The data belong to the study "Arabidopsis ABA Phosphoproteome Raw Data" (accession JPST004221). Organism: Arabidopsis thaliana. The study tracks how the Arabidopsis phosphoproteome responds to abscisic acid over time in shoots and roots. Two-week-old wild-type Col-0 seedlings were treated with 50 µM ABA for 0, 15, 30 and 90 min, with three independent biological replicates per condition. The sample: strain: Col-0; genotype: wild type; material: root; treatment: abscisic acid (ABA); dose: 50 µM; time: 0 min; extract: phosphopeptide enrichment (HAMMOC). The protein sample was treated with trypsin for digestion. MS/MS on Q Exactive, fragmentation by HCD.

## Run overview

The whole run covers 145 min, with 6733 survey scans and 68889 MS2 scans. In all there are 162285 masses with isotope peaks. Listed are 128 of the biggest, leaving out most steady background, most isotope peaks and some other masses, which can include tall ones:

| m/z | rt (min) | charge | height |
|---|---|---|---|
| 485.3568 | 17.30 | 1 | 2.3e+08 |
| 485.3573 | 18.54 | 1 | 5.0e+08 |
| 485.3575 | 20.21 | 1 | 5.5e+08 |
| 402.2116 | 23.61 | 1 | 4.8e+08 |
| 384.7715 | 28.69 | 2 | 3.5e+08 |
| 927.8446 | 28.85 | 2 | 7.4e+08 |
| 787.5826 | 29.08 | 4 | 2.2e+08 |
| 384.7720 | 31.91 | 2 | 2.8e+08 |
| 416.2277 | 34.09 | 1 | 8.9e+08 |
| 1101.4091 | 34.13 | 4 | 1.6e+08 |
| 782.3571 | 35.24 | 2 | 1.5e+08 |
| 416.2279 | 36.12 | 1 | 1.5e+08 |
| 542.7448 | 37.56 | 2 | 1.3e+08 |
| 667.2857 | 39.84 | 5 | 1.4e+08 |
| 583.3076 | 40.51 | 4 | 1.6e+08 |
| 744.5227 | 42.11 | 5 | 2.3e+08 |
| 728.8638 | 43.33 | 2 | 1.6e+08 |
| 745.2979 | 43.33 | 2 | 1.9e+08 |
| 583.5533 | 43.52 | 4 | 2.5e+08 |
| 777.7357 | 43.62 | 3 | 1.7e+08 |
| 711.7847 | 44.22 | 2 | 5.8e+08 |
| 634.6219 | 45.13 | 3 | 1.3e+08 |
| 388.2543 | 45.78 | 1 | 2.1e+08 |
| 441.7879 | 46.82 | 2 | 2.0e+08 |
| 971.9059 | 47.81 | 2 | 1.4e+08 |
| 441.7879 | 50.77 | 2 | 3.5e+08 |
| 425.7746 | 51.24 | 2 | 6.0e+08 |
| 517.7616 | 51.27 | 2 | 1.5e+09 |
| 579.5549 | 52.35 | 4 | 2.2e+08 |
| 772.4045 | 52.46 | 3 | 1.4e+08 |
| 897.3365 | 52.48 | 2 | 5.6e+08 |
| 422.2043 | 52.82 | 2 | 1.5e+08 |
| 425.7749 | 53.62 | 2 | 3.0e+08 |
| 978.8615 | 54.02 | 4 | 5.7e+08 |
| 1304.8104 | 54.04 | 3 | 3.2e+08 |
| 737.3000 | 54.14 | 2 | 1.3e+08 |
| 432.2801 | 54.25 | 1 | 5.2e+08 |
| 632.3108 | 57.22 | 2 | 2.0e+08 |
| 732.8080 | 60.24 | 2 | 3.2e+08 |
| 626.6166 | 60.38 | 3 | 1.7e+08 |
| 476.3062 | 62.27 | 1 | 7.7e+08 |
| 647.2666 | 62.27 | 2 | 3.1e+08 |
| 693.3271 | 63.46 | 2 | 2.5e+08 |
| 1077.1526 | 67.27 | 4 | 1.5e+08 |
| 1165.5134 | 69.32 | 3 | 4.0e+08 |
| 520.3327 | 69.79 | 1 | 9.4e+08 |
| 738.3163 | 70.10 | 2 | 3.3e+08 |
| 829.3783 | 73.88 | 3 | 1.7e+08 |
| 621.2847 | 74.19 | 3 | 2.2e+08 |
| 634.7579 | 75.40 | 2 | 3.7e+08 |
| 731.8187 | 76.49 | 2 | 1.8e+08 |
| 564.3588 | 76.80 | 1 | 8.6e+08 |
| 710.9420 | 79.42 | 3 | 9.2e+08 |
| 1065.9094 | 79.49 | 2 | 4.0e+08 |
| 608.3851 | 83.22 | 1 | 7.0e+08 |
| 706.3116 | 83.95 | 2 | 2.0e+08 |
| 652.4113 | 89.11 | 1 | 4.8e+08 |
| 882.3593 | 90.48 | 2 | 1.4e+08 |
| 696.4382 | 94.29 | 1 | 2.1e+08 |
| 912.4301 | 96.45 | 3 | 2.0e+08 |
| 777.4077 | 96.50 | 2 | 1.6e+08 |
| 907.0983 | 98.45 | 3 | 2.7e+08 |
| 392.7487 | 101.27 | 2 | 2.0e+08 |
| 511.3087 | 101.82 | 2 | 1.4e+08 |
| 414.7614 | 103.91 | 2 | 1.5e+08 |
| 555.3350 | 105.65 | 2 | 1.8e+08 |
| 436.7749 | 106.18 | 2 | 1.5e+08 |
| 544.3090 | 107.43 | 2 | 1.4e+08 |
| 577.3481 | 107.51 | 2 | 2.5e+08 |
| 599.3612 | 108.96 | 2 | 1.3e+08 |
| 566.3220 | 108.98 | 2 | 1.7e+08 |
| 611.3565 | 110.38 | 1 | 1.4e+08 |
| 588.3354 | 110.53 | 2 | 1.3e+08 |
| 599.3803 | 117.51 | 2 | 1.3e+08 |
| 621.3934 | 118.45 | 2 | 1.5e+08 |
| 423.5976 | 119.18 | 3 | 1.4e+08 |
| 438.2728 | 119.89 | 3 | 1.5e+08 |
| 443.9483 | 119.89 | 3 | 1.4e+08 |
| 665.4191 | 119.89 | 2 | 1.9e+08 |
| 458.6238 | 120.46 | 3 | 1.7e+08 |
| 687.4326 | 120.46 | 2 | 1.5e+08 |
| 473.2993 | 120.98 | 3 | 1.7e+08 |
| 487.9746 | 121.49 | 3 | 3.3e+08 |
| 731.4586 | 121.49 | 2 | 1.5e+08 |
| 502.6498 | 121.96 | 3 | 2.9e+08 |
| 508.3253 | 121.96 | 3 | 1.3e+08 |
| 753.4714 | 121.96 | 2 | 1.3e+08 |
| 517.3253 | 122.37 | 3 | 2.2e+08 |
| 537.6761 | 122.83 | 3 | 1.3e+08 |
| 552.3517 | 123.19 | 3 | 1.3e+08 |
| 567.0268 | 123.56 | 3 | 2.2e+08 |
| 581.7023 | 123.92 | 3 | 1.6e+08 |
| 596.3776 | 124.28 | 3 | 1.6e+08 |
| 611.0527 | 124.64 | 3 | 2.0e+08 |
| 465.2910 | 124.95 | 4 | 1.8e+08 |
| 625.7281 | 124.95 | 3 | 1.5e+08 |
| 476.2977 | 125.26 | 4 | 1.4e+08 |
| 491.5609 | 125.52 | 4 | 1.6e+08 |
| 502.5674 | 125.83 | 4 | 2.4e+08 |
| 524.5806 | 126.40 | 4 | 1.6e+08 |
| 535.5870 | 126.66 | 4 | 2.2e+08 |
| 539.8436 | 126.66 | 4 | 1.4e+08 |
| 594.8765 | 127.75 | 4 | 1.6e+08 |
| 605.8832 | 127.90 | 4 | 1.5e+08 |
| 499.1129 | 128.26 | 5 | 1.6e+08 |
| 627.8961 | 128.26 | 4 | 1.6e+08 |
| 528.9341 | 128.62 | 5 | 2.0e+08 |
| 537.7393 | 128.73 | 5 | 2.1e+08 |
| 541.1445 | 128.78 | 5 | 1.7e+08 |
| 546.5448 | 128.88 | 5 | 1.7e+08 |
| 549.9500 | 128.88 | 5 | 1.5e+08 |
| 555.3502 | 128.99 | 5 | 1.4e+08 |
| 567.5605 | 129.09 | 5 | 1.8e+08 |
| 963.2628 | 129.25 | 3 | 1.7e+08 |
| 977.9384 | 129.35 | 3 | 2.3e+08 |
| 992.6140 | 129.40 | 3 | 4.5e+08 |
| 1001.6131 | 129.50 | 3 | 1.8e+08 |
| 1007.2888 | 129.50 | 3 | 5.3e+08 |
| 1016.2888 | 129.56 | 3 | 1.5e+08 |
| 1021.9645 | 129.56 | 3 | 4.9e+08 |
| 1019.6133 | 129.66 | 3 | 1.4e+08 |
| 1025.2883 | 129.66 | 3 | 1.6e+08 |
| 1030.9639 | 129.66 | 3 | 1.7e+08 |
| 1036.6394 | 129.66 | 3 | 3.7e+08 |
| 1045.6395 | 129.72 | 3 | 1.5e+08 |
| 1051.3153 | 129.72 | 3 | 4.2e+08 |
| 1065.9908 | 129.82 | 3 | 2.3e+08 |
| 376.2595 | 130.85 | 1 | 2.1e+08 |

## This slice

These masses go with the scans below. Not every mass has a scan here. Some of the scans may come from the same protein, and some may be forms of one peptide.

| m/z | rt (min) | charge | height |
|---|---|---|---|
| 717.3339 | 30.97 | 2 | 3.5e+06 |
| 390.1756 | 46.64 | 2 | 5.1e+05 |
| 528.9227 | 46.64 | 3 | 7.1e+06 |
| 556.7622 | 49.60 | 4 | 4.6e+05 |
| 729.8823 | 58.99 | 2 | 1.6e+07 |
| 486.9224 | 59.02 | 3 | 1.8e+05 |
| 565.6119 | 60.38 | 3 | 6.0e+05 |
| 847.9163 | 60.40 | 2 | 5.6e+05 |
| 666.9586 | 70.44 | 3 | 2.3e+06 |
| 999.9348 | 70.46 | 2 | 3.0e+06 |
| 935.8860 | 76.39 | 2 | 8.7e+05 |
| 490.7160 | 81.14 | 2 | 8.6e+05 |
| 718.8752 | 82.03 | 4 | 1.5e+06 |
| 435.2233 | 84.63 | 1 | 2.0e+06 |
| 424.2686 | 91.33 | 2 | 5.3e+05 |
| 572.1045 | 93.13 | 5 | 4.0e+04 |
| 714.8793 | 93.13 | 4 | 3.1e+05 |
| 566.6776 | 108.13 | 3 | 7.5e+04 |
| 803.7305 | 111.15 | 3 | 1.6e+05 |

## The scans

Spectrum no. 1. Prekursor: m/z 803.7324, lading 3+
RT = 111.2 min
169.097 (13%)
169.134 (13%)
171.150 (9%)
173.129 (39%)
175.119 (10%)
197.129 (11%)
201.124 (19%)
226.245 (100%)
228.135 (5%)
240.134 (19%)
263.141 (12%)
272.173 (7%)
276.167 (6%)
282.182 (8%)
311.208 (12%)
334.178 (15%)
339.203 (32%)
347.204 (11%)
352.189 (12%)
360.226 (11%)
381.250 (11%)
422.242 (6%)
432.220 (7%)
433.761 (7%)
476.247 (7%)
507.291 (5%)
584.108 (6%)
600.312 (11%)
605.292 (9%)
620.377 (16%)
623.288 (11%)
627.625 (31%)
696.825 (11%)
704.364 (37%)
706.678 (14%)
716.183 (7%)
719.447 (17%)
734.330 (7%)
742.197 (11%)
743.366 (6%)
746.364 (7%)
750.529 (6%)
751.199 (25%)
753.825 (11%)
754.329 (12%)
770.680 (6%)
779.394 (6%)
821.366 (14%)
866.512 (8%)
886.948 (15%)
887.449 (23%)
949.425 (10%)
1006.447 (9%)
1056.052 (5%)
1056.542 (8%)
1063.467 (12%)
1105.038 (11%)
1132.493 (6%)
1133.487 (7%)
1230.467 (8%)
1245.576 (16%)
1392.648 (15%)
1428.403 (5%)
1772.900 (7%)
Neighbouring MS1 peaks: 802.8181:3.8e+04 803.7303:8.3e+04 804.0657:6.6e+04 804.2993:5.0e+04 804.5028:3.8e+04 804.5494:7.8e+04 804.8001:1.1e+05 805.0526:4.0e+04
Peptide candidates:
  TVPAAVPAIVFLS[Phospho]GGQSEEEATR (confidence 99%)
Protein: Fructose-bisphosphate aldolase 8, cytosolic (FBA8, Q9LF98) (or a close relative)
Fragment annotation:
  173.129 a2
  339.203 VPAA internal
  887.449 y17-H3PO4++ 13C
  201.124 b2
  240.134 PAA internal
  1245.576 y12-H3PO4
  1392.648 y13-H3PO4
  886.948 y17-H3PO4++
  821.366 y7
  1063.467 y10
  347.204 y3
  623.288 y12-H3PO4++
  360.226 IVF internal
  1105.038 y21++
  381.250 VPAI internal
  696.825 y13-H3PO4++
  949.425 y8
  175.119 y1
  605.292 y5
  1006.447 y9
  282.182 PAI internal
  1230.467 y11
  1772.900 y17-H3PO4
  734.330 y6
  476.247 y4
  746.364 y14-H3PO4++
  1132.493 y11-H3PO4
  276.167 y2
  422.242 b5-H2O
  507.291 PAAVPA internal
  1056.052 y21-H3PO4++

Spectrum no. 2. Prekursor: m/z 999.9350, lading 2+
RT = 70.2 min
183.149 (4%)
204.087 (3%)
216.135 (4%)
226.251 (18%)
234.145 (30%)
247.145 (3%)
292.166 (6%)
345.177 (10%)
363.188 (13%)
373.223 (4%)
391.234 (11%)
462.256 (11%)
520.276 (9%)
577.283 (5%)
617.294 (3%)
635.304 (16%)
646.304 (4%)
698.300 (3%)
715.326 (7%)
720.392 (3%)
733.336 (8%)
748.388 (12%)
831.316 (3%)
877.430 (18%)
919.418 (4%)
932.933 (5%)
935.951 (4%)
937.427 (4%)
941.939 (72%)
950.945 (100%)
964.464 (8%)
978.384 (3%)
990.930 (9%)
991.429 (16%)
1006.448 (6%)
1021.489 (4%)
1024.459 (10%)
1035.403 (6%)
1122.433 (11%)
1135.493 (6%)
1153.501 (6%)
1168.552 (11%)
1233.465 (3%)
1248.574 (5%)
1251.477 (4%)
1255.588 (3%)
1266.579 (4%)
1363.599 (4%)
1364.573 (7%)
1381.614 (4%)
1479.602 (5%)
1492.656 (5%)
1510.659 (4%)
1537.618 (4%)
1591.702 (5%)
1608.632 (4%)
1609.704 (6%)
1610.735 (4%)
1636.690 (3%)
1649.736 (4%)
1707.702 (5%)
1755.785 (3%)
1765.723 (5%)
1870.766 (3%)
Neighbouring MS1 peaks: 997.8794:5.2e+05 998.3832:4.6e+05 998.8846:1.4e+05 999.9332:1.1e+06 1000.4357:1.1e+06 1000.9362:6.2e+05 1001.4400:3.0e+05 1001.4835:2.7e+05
Peptide candidates:
  KYVEDLESGFSS[Phospho]DVESK (confidence 95%)
Protein: Protein CASP (CASP, Q9LS42)
Fragment annotation:
  950.945 precursor-H3PO4++
  234.145 y2
  877.430 b7
  991.429 precursor-NH3++
  635.304 b5
  363.188 y3
  748.388 b6
  462.256 y4
  1122.433 y10
  1168.552 b10
  391.234 b3
  1024.459 y10-H3PO4
  345.177 y3-H2O
  990.930 precursor-H2O++
  520.276 b4
  964.464 b8
  733.336 y7-H3PO4
  1364.573 y12
  292.166 b2
  1035.403 y9
  1153.501 y11-H3PO4
  1479.602 y13
  1765.723 b15
  577.283 y5
  1707.702 y15
  1608.632 y14
  1266.579 y12-H3PO4
  937.427 y9-H3PO4
  1510.659 y14-H3PO4
  373.223 b3-H2O
  1021.489 b9
  1381.614 y13-H3PO4
  216.135 y2-H2O
  1251.477 y11
  646.304 y6-H3PO4
  1537.618 b13
  1255.588 b11
  831.316 y7
  1233.465 y11-H2O
  720.392 a6
  617.294 b5-H2O
  1636.690 b14
  1870.766 y16
  978.384 y8

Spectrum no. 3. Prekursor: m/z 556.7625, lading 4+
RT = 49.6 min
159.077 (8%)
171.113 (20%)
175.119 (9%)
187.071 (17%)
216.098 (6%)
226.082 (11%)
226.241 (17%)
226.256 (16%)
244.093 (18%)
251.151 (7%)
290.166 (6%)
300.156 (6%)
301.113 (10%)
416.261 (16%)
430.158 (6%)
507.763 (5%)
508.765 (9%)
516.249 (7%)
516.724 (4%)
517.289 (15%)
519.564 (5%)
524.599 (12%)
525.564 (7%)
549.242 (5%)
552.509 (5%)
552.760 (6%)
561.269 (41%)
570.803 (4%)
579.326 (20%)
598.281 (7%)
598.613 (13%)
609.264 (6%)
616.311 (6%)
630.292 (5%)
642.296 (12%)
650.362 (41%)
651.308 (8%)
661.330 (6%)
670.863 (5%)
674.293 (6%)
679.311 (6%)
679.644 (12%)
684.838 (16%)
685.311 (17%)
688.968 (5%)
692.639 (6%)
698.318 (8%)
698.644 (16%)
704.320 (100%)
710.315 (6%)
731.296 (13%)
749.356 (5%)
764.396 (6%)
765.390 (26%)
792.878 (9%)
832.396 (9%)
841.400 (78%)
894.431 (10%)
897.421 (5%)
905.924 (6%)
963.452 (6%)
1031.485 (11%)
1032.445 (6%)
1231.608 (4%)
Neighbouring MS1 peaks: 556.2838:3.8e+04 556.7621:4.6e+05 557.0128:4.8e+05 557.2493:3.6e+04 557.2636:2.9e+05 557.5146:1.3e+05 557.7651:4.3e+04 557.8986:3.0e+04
Peptide candidates:
  IGENEPSEHSIHEN[Deamidated]AYGLAR (confidence 99%)
Protein: Fructose-bisphosphate aldolase 8, cytosolic (FBA8, Q9LF98)
Fragment annotation:
  704.320 y19+++
  841.400 y15++
  650.362 y6
  561.269 y15+++
  765.390 y7
  171.113 b2
  579.326 y5
  244.093 EN internal
  685.311 y18+++
  187.071 GE internal
  684.838 y12++
  416.261 y4
  642.296 y17+++
  1031.485 y9
  226.082 EN-H2O internal
  301.113 GEN internal
  894.431 y8
  832.396 y15-H2O++
  175.119 y1
  792.878 y14++
  651.308 PSEHSI internal
  159.077 GE-CO internal
  525.564 b14+++
  516.249 y9++
  251.151 IH internal
  430.158 GENE internal
  905.924 y16++
  290.166 y5++
  552.760 precursor-NH3++++ 13C
  216.098 EN-CO internal
  616.311 y11++
  300.156 b3
  552.509 precursor-NH3++++
  549.242 b15+++
  749.356 y13++
  1231.608 y11

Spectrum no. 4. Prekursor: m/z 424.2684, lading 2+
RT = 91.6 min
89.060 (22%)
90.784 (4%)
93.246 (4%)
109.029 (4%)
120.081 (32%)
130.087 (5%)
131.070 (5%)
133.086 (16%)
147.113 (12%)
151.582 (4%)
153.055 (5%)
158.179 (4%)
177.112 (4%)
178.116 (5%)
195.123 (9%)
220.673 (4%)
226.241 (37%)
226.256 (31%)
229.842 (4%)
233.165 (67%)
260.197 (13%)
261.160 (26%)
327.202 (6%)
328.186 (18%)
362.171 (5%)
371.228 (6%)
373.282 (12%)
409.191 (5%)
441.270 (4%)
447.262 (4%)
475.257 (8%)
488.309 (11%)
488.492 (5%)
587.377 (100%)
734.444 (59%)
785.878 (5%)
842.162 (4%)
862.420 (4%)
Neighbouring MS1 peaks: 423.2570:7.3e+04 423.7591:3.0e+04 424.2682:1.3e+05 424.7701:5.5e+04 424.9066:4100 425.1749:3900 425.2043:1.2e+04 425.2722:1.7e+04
Peptide candidates:
  LFVDILK (confidence 99%)
Protein: Fructose-bisphosphate aldolase 8, cytosolic (FBA8, Q9LF98)
Fragment annotation:
  587.377 y5
  233.165 a2
  734.444 y6
  120.081 imm F
  261.160 b2
  328.186 VDI internal
  260.197 y2
  147.113 y1
  373.282 y3
  488.309 y4
  475.257 b4
  130.087 y1-NH3
  362.171 FVD internal
  447.262 a4
  441.270 VDIL internal

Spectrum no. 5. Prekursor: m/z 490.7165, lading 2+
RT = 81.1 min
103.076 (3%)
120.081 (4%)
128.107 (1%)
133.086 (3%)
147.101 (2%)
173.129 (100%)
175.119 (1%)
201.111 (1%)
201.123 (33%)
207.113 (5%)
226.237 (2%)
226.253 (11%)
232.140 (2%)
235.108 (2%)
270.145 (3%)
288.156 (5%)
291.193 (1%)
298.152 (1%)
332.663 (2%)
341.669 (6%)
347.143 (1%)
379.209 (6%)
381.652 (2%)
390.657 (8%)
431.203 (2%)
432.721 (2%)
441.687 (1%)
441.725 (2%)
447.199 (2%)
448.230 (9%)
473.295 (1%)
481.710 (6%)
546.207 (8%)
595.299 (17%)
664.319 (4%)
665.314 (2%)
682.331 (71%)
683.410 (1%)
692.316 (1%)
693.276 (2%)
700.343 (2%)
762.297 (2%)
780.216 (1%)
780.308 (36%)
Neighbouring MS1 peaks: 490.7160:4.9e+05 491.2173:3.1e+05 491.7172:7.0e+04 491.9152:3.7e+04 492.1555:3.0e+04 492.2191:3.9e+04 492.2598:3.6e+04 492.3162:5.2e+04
Peptide candidates:
  SLSFS[Phospho]FGR (confidence 99%)
Protein: Fructose-bisphosphate aldolase 8, cytosolic (FBA8, Q9LF98) (or a close relative)
Fragment annotation:
  173.129 a2
  682.331 y6-H3PO4
  780.308 y6
  201.123 b2
  595.299 y5-H3PO4
  448.230 y4-H3PO4
  546.207 y4
  390.657 y6++
  481.710 precursor-H2O++
  341.669 y6-H3PO4++
  379.209 y3
  207.113 SF-CO internal
  288.156 b3
  120.081 imm F
  270.145 b3-H2O
  232.140 y2
  235.108 SF internal
  381.652 y6-H2O++
  447.199 y7++
  693.276 y5
  762.297 y6-H2O
  441.725 precursor-H3PO4++
  347.143 y5++
  175.119 y1
  298.152 y5-H3PO4++

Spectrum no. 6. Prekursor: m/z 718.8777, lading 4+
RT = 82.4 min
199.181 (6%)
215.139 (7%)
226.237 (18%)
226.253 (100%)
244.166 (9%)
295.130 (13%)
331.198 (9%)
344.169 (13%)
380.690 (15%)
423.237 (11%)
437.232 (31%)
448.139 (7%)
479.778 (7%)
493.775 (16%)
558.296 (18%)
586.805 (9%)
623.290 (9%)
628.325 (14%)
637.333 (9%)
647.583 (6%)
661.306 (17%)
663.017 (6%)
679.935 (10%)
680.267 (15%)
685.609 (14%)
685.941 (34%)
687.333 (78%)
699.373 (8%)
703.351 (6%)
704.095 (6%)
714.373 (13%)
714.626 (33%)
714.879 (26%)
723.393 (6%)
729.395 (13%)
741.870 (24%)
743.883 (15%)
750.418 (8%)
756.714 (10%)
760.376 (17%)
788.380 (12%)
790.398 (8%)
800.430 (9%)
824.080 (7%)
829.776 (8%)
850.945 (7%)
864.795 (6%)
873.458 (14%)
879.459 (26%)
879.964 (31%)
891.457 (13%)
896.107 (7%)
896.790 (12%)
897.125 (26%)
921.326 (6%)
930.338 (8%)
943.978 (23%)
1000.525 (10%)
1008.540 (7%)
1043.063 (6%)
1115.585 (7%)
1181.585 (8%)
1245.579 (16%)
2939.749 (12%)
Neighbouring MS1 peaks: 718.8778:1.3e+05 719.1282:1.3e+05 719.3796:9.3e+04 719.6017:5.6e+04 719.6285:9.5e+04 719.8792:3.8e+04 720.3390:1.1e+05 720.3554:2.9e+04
Peptide candidates:
  ALSDHHVLLEGTLLKPNM[Oxidation]VTPGSDSPK (confidence 99%)
Protein: Fructose-bisphosphate aldolase 8, cytosolic (FBA8, Q9LF98)
Fragment annotation:
  687.333 y7
  714.626 precursor-NH3++++
  879.964 y17++ 13C
  437.232 b8++
  714.879 precursor-NH3++++ 13C
  879.459 y17++
  897.125 y25+++ 13C
  943.978 y18++
  558.296 b10++
  760.376 b7
  661.306 b6
  1245.579 y12
  493.775 b9++
  380.690 b7++
  743.883 y14++
  628.325 b12-H2O++
  873.458 b8
  714.373 precursor-H2O++++
  344.169 y7++
  729.395 b20+++
  788.380 y8
  896.790 y25+++
  1000.525 y19++
  623.290 y12++
  331.198 y3
  800.430 y15++
  244.166 y2
  637.333 b12++
  586.805 b11++
  1181.585 y12-CH4SO
  750.418 b14++
  850.945 y16++
  215.139 TL internal
  1115.585 b10
  1043.063 b19++

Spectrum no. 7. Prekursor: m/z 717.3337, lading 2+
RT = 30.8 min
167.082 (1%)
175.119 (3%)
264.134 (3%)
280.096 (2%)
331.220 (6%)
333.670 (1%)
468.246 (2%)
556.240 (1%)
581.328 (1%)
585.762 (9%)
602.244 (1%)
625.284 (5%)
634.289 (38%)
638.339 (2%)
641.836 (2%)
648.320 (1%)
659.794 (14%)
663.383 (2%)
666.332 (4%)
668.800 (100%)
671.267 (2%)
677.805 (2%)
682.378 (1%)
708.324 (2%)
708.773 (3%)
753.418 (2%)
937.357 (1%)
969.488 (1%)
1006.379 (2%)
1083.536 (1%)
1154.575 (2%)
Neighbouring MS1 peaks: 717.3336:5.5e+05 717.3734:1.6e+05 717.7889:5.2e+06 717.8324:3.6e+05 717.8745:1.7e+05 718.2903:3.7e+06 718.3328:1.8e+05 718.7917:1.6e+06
Peptide candidates:
  C[Trioxidation]KANSEATLGTYK (confidence 40%)
Protein: Fructose-bisphosphate aldolase 8, cytosolic (FBA8, Q9LF98), if the peptide is right
Fragment annotation:
  280.096 b2
  641.836 y12++
  753.418 y7
  1154.575 y11
  708.324 precursor-H2O++
  468.246 y4
  969.488 y9
  682.378 y6
  1083.536 y10
  581.328 y5

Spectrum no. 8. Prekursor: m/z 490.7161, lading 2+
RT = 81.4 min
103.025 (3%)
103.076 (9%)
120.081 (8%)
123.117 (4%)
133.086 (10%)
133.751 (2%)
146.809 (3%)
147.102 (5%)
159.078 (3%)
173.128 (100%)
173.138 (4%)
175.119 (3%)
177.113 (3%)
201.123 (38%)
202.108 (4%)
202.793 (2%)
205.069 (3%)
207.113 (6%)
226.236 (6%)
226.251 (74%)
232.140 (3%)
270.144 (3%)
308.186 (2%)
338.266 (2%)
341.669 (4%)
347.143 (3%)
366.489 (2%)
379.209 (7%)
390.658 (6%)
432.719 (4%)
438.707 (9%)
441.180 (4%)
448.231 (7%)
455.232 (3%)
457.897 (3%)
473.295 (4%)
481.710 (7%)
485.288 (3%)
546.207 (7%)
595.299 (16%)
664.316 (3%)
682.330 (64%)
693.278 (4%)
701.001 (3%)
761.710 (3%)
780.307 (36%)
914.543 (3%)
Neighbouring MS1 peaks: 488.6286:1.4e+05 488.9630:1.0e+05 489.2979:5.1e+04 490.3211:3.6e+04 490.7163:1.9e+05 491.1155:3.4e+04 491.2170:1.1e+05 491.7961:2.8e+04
Same precursor as scan 5 and at about the same time. Shared peaks include scan 5's y1, y2, y3, y4, y5, y5++, y6 and y6++.
Peptide candidates:
  SLSFS[Phospho]FGR (confidence 99%)
Protein: Fructose-bisphosphate aldolase 8, cytosolic (FBA8, Q9LF98) (or a close relative)
Fragment annotation:
  173.128 a2
  682.330 y6-H3PO4
  201.123 b2
  780.307 y6
  595.299 y5-H3PO4
  120.081 imm F
  546.207 y4
  379.209 y3
  481.710 precursor-H2O++
  448.231 y4-H3PO4
  390.658 y6++
  341.669 y6-H3PO4++
  693.278 y5
  232.140 y2
  175.119 y1
  270.144 b3-H2O
  347.143 y5++

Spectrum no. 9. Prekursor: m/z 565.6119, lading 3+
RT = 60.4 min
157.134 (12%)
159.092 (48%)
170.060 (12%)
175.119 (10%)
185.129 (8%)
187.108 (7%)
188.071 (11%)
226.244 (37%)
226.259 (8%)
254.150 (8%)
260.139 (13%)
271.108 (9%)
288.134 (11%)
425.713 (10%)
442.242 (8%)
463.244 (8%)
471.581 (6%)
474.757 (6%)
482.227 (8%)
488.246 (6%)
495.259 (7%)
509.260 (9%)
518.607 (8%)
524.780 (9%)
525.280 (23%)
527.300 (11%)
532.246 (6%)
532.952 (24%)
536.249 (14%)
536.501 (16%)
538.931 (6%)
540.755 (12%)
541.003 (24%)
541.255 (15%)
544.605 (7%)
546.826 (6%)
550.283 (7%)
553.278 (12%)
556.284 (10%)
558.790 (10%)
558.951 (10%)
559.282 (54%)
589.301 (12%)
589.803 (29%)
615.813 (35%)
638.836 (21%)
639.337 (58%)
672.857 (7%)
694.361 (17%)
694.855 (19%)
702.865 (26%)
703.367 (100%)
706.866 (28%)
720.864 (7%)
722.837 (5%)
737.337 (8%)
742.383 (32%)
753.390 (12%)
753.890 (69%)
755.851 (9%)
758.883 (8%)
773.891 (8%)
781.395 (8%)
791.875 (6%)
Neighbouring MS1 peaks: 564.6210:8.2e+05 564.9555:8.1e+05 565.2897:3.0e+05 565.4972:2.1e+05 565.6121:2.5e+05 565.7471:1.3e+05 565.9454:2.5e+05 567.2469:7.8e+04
Peptide candidates:
  LAS[Phospho]INVENVETNRR (confidence 99%)
Protein: Fructose-bisphosphate aldolase 8, cytosolic (FBA8, Q9LF98)
Fragment annotation:
  615.813 y10++
  742.383 y13-H3PO4++
  706.866 y12-H3PO4++
  532.952 precursor-H3PO4+++
  157.134 a2
  558.790 y9++
  175.119 y1
  755.851 y12++
  509.260 y8++
  185.129 b2
  254.150 b3-H3PO4
  550.283 y9-NH3++

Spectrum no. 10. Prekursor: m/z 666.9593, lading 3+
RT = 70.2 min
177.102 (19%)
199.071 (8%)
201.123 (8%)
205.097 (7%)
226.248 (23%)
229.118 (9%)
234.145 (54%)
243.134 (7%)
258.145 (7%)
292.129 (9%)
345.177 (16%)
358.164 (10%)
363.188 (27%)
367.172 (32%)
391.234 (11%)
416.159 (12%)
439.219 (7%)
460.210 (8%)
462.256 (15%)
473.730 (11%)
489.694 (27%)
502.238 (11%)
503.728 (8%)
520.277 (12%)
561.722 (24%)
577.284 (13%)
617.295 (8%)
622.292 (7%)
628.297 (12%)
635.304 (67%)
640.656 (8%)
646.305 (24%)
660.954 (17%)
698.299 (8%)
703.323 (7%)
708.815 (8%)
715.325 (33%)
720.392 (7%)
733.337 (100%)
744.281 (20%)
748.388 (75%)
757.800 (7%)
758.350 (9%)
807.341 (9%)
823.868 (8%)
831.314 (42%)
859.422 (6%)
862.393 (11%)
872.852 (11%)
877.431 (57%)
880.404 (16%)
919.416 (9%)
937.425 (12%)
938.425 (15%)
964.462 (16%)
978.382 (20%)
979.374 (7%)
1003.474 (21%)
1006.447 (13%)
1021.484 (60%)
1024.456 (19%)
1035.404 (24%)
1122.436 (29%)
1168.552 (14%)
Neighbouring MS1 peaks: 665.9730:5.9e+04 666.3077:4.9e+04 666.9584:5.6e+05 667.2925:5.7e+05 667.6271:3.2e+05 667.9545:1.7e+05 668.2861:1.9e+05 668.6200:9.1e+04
The same neutral mass as scan 2, at another charge and at about the same time. Shared peaks include scan 2's y2, y3, y4, y5, y7, y8, y9 and y10.
Peptide candidates:
  KYVEDLESGFSS[Phospho]DVESK (confidence 99%)
Protein: Protein CASP (CASP, Q9LS42)
Fragment annotation:
  733.337 y7-H3PO4
  748.388 b6
  635.304 b5
  1021.484 b9
  877.431 b7
  234.145 y2
  831.314 y7
  367.172 y7-H3PO4++
  1122.436 y10
  489.694 y8++
  363.188 y3
  1035.404 y9
  646.305 y6-H3PO4
  561.722 y10++
  1003.474 b9-H2O
  744.281 y6
  978.382 y8
  1024.456 y10-H3PO4
  177.102 GF-CO internal
  660.954 precursor-H2O+++
  964.462 b8
  880.404 y8-H3PO4
  345.177 y3-H2O
  462.256 y4
  1168.552 b10
  577.284 y5
  520.277 b4
  416.159 y7++
  628.297 b11++
  937.425 y9-H3PO4
  502.238 b9-H2O++
  473.730 b8-H2O++
  391.234 b3
  229.118 VE internal
  292.129 SGF internal
  201.123 VE-CO internal
  617.295 b5-H2O
  720.392 a6
  205.097 GF internal
  243.134 LE internal
  439.219 b7++
  859.422 b7-H2O

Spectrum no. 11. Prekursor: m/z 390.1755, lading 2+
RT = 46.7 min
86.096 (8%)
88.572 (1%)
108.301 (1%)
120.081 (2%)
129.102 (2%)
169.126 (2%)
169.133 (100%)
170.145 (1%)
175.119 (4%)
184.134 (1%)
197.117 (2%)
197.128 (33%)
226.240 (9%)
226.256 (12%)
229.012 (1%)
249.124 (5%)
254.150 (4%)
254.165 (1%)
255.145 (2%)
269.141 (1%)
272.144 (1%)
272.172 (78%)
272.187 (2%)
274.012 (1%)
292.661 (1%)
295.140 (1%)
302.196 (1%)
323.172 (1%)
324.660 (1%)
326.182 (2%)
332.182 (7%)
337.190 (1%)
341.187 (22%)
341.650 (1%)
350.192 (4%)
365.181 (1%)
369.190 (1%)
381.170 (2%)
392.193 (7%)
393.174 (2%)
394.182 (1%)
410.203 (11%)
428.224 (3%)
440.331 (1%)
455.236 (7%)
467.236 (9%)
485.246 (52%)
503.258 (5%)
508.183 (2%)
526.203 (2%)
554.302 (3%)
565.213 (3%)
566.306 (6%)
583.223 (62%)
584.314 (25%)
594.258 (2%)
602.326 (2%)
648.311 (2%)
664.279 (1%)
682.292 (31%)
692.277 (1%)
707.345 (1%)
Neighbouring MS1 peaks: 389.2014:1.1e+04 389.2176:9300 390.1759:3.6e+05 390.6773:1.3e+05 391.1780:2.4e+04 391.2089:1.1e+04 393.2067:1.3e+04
Peptide candidates:
  PVGSS[Phospho]PR (confidence 95%)
  PVGS[Phospho]SPR (confidence 5%)
The site of the modification is ambiguous.
Protein: Nuclear pore complex protein NUP93A (NUP93A, O22224)
Fragment annotation (first sequence):
  169.133 a2
  272.172 y2
  583.223 y5
  485.246 y5-H3PO4
  197.128 b2
  682.292 y6
  584.314 y6-H3PO4
  410.203 b5-H3PO4
  175.119 y1
  254.150 b3
  428.224 y4-H3PO4
  565.213 y5-H2O
  381.170 precursor-H2O++
  526.203 y4
  255.145 y2-NH3
  508.183 b5
  323.172 b4-H2O
  341.650 y6++
  664.279 y6-H2O
  292.661 y6-H3PO4++

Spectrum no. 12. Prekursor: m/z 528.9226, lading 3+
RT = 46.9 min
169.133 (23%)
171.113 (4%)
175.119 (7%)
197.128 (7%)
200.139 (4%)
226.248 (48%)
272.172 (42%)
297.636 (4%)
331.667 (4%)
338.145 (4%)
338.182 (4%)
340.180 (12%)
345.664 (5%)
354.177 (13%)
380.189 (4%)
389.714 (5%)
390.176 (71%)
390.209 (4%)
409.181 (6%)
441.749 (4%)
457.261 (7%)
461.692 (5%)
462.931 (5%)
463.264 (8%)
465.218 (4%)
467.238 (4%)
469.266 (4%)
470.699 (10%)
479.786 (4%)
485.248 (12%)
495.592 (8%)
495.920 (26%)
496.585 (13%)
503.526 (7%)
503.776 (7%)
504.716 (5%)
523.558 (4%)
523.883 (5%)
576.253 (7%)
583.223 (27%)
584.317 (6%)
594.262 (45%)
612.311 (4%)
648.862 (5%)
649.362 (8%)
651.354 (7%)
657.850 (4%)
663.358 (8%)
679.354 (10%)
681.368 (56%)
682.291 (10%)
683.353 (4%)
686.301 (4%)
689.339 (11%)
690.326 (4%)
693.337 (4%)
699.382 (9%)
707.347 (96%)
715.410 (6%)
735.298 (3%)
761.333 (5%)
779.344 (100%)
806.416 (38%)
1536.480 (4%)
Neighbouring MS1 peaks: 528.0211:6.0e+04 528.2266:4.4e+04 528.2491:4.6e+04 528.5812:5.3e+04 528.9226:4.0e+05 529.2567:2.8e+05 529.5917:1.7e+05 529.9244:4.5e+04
Compared with scan 11, the neutral mass is about 805.41 Da heavier. The two peak together, so the shorter may have broken off the longer in the ion source. Shared peaks include scan 11's y1, y2, y5 and y6.
Peptide candidates:
  EAHAGQLVPVGSS[Phospho]PR (confidence 70%)
  EAHAGQLVPVGS[Phospho]SPR (confidence 25%)
The site of the modification is ambiguous.
Protein: Nuclear pore complex protein NUP93A (NUP93A, O22224)
Fragment annotation (first sequence):
  779.344 y7
  707.347 b7
  390.176 y7++
  681.368 y7-H3PO4
  594.262 b6
  272.172 y2
  806.416 b8
  583.223 y5
  169.133 VP-CO internal
  354.177 b7++
  485.248 y5-H3PO4
  689.339 b7-H2O
  679.354 a7
  682.291 y6
  576.253 b6-H2O
  197.128 VP internal
  175.119 y1
  584.317 y6-H3PO4
  409.181 b4
  761.333 y7-H2O
  345.664 b7-NH3++
  297.636 b6++
  338.145 b3
  690.326 b7-NH3

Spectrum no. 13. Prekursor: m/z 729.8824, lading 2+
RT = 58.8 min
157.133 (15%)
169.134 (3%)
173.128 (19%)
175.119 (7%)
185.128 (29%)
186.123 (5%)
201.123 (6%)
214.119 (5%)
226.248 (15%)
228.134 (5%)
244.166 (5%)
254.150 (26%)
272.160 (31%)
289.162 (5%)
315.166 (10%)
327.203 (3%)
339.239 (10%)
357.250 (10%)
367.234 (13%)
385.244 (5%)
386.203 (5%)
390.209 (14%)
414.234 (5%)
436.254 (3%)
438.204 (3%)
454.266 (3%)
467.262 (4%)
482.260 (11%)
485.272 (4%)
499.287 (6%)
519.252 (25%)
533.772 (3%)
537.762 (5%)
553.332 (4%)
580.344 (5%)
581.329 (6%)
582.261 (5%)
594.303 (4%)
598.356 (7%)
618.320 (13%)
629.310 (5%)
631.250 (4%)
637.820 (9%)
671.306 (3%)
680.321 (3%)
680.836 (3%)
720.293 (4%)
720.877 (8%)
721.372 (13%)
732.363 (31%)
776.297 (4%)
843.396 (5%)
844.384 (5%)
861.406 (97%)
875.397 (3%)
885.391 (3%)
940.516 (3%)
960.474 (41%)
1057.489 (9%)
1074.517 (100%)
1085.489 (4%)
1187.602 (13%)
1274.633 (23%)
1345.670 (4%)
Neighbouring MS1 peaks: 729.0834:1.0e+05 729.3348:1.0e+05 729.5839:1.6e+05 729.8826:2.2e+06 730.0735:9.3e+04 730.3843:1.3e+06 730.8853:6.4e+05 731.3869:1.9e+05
Relative to scan 9, the neutral mass is about 236.06 Da lighter. Shared peaks include scan 9's b2 and y1. Shifted by that mass, divided by the ion's charge: that scan's y12++ to 637.820 (y11++ here).
Peptide candidates:
  LASINVENVETNR (confidence 99%)
Protein: Fructose-bisphosphate aldolase 8, cytosolic (FBA8, Q9LF98)
Fragment annotation:
  1074.517 y9
  861.406 y7
  960.474 y8
  732.363 y6
  272.160 b3
  185.128 b2
  254.150 b3-H2O
  519.252 y4
  1274.633 y11
  173.128 SI-CO internal
  157.133 a2
  390.209 y3
  367.234 b4-H2O
  618.320 y5
  721.372 precursor-NH3++
  1187.602 y10
  482.260 b5-NH3
  357.250 a4
  315.166 SIN internal
  1057.489 y9-NH3
  637.820 y11++
  720.877 precursor-H2O++
  598.356 b6
  175.119 y1
  581.329 b6-NH3
  201.123 SI internal
  499.287 b5
  228.134 IN internal
  537.762 y9++
  844.384 y7-NH3
  244.166 a3
  414.234 SINV internal
  186.123 NV-CO internal
  214.119 NV internal
  385.244 b4
  629.310 y11-NH3++
  580.344 b6-H2O
  289.162 y2
  843.396 y7-H2O
  386.203 ASIN internal
  1345.670 y12
  594.303 y10++
  940.516 b9
  327.203 INV internal

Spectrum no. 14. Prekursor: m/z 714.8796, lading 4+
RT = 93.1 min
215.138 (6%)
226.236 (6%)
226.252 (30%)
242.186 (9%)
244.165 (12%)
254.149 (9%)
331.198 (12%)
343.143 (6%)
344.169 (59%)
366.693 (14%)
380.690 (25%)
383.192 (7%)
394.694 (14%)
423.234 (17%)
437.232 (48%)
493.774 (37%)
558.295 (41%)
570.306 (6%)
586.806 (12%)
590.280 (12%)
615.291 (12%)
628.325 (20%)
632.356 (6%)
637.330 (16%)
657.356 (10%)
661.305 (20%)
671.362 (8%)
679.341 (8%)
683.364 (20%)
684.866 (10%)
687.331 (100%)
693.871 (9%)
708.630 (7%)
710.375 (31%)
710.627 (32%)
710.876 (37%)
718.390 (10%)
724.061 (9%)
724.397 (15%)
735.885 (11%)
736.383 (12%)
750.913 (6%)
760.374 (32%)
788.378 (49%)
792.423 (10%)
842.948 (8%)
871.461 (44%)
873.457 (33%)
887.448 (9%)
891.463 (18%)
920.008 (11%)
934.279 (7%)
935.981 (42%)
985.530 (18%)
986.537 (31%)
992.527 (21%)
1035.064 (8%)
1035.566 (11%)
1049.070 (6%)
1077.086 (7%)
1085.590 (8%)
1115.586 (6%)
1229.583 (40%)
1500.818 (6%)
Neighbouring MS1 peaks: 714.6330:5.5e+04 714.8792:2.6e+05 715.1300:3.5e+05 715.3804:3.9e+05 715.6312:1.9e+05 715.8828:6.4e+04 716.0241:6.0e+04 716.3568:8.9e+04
Against scan 6, this peptide measures about 15.99 Da lighter. Shared peaks include scan 6's b10++, b11++, b12++, y2, y3, y7, y7++ and y8. Shifted by that mass, divided by the ion's charge: that scan's b19++ to 1035.064, b20+++ to 724.061, y12 to 1229.583, y12++ to 615.291, y14++ to 735.885.
Peptide candidates:
  ALSDHHVLLEGTLLKPNMVTPGSDSPK (confidence 99%)
Protein: Fructose-bisphosphate aldolase 8, cytosolic (FBA8, Q9LF98)
Fragment annotation:
  687.331 y7
  344.169 y7++
  788.378 y8
  437.232 b8++
  871.461 y17++
  935.981 y18++
  558.295 b10++
  1229.583 y12
  493.774 b9++
  710.876 precursor-NH3++++ 13C
  873.457 b8
  710.627 precursor-NH3++++
  760.374 b7
  710.375 precursor-H2O++++
  986.537 b9
  380.690 b7++
  992.527 y19++
  628.325 b12-H2O++
  661.305 b6
  985.530 b18++
  891.463 y25+++
  637.330 b12++
  724.397 b20+++ 13C
  394.694 y8++
  331.198 y3
  590.280 y6
  244.165 y2
  586.806 b11++
  615.291 y12++
  736.383 y14++ 13C
  1035.566 b19++ 13C
  920.008 b17++
  735.885 y14++
  657.356 b18+++
  684.866 b13-H2O++
  792.423 y15++
  254.149 b3-H2O
  724.061 b20+++
  693.871 b13++
  242.186 LK internal
  887.448 y9
  842.948 y16++
  1035.064 b19++
  679.341 y13++
  1085.590 b20++
  1049.070 y20++
  215.138 TL internal
  1115.586 b10
  343.143 PNM internal

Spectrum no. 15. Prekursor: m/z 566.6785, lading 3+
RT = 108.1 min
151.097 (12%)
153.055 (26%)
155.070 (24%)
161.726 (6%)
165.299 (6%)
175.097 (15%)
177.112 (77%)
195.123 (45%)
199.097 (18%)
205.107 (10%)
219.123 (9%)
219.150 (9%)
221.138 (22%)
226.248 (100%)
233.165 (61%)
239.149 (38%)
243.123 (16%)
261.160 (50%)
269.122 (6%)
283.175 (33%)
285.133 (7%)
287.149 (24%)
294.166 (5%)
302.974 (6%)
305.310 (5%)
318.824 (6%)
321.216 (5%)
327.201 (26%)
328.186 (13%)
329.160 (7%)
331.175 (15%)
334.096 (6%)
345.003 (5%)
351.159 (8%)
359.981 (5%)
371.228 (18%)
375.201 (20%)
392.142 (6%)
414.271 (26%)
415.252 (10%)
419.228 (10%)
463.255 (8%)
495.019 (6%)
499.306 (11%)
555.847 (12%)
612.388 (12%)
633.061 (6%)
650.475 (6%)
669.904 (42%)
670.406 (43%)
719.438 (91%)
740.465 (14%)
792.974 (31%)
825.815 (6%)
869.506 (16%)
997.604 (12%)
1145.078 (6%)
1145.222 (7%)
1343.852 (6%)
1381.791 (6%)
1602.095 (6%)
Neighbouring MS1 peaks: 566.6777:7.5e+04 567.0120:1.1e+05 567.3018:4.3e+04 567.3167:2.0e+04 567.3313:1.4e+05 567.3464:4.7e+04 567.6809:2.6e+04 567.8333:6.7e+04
Peptide candidates:
  LFVDILKEGGVLPGIK (confidence 99%)
Protein: Fructose-bisphosphate aldolase 8, cytosolic (FBA8, Q9LF98)
Fragment annotation:
  719.438 y14++
  233.165 a2
  261.160 b2
  670.406 y13++ 13C
  669.904 y13++
  792.974 y15++
  327.201 GGVL internal
  414.271 y4
  371.228 LKE internal
  869.506 y9
  740.465 y8
  328.186 VDI internal
  555.847 y11++
  997.604 y10
  612.388 y12++
  499.306 y10++

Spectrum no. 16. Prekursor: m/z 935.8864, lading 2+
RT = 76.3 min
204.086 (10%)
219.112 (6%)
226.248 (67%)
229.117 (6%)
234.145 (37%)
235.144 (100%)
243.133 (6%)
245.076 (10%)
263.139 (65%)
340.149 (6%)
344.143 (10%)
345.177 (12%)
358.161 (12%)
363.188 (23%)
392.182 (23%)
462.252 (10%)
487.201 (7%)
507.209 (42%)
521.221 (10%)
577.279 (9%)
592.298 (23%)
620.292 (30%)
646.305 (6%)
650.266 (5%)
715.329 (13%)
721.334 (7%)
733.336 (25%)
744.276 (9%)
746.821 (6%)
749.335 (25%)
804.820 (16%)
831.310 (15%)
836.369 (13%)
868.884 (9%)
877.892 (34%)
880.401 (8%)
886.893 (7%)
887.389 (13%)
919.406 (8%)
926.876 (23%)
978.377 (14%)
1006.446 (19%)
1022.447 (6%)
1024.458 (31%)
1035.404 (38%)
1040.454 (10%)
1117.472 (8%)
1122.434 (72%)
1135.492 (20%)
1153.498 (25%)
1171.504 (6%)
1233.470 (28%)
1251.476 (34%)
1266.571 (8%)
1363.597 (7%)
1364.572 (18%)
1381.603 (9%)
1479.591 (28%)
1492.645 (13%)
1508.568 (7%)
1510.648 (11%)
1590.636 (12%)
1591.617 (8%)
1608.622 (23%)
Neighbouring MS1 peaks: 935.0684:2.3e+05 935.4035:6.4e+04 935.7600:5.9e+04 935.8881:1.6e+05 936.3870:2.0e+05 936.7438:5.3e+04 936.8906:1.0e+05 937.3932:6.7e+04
Compared with scan 2, the neutral mass is about 128.10 Da lighter. Recurring here: scan 2's y7, y8, y9, y10, y11, y12, y13 and y14. Shifted by that mass: scan 2's b3 to 263.139 (b2 here), b4 to 392.182 (b3 here), b5 to 507.209 (b4 here), b6 to 620.292 (b5 here), b7 to 749.335 (b6 here).
Peptide candidates:
  YVEDLESGFSS[Phospho]DVESK (confidence 98%)
Protein: Protein CASP (CASP, Q9LS42)
Fragment annotation:
  235.144 a2
  1122.434 y10
  263.139 b2
  507.209 b4
  1035.404 y9
  234.145 y2
  1251.476 y11
  1024.458 y10-H3PO4
  620.292 b5
  1479.591 y13
  1233.470 y11-H2O
  733.336 y7-H3PO4
  749.335 b6
  1153.498 y11-H3PO4
  1608.622 y14
  392.182 b3
  592.298 a5
  363.188 y3
  926.876 precursor-H2O++
  1364.572 y12
  804.820 y14++
  831.310 y7
  978.377 y8
  836.369 b7
  887.389 precursor-H3PO4++ 13C
  345.177 y3-H2O
  358.161 EDL internal
  1590.636 y14-H2O
  1510.648 y14-H3PO4
  462.252 y4
  1040.454 b9
  245.076 ED internal
  344.143 VED internal
  577.279 y5
  1381.603 y13-H3PO4
  744.276 y6
  880.401 y8-H3PO4
  1266.571 y12-H3PO4
  1591.617 y14-NH3
  1508.568 b13
  886.893 precursor-H3PO4++
  487.201 EDLE internal
  1022.447 b9-H2O
  243.133 LE internal
  229.117 VE internal
  646.305 y6-H3PO4
  340.149 EDL-H2O internal

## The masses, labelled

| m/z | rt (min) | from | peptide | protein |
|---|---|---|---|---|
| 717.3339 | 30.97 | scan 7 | C[Trioxidation]KANSEATLGTYK (only a guess) | FBA8, if the peptide is right |
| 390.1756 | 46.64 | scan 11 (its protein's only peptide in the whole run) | PVGSS[Phospho]PR (site uncertain) | NUP93A (rests on one peptide) |
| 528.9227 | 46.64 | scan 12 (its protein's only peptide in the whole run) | EAHAGQLVPVGSS[Phospho]PR (site uncertain) | NUP93A (rests on one peptide) |
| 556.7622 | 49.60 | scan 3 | IGENEPSEHSIHEN[Deamidated]AYGLAR | FBA8 |
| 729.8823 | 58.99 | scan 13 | LASINVENVETNR | FBA8 |
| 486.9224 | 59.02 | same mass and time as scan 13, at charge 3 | LASINVENVETNR | FBA8 |
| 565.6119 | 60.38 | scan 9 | LAS[Phospho]INVENVETNRR | FBA8 |
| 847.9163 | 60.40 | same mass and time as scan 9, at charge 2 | LAS[Phospho]INVENVETNRR | FBA8 |
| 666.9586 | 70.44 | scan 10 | KYVEDLESGFSS[Phospho]DVESK | CASP |
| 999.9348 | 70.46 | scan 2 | KYVEDLESGFSS[Phospho]DVESK | CASP |
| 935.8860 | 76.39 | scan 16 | YVEDLESGFSS[Phospho]DVESK | CASP |
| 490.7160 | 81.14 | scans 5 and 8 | SLSFS[Phospho]FGR | FBA8 (or a close relative) |
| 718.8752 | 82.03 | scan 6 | ALSDHHVLLEGTLLKPNM[Oxidation]VTPGSDSPK | FBA8 |
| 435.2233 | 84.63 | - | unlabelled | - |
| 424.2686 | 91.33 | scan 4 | LFVDILK | FBA8 |
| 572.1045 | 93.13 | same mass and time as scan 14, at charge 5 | ALSDHHVLLEGTLLKPNMVTPGSDSPK | FBA8 |
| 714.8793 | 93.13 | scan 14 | ALSDHHVLLEGTLLKPNMVTPGSDSPK | FBA8 |
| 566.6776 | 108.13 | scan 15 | LFVDILKEGGVLPGIK | FBA8 |
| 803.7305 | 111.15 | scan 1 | TVPAAVPAIVFLS[Phospho]GGQSEEEATR | FBA8 (or a close relative) |

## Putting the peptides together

- Scans 1, 3, 4, 5, 6, 8, 9, 13, 14 and 15: 8 peptides of Fructose-bisphosphate aldolase 8, cytosolic (FBA8, Q9LF98). These scans cover residues 40-53, 88-103, 149-168, 211-237, 254-276 and 291-298 of its 358 residues. 2 of the peptides could also come from a close relative. Scan 7 may belong here too.
- Scans 2, 10 and 16: 2 peptides of Protein CASP (CASP, Q9LS42). These scans cover residues 578-594 of its 689 residues.
- Scans 11 and 12: 2 peptides of Nuclear pore complex protein NUP93A (NUP93A, O22224). These scans cover residues 168-182 of its 861 residues.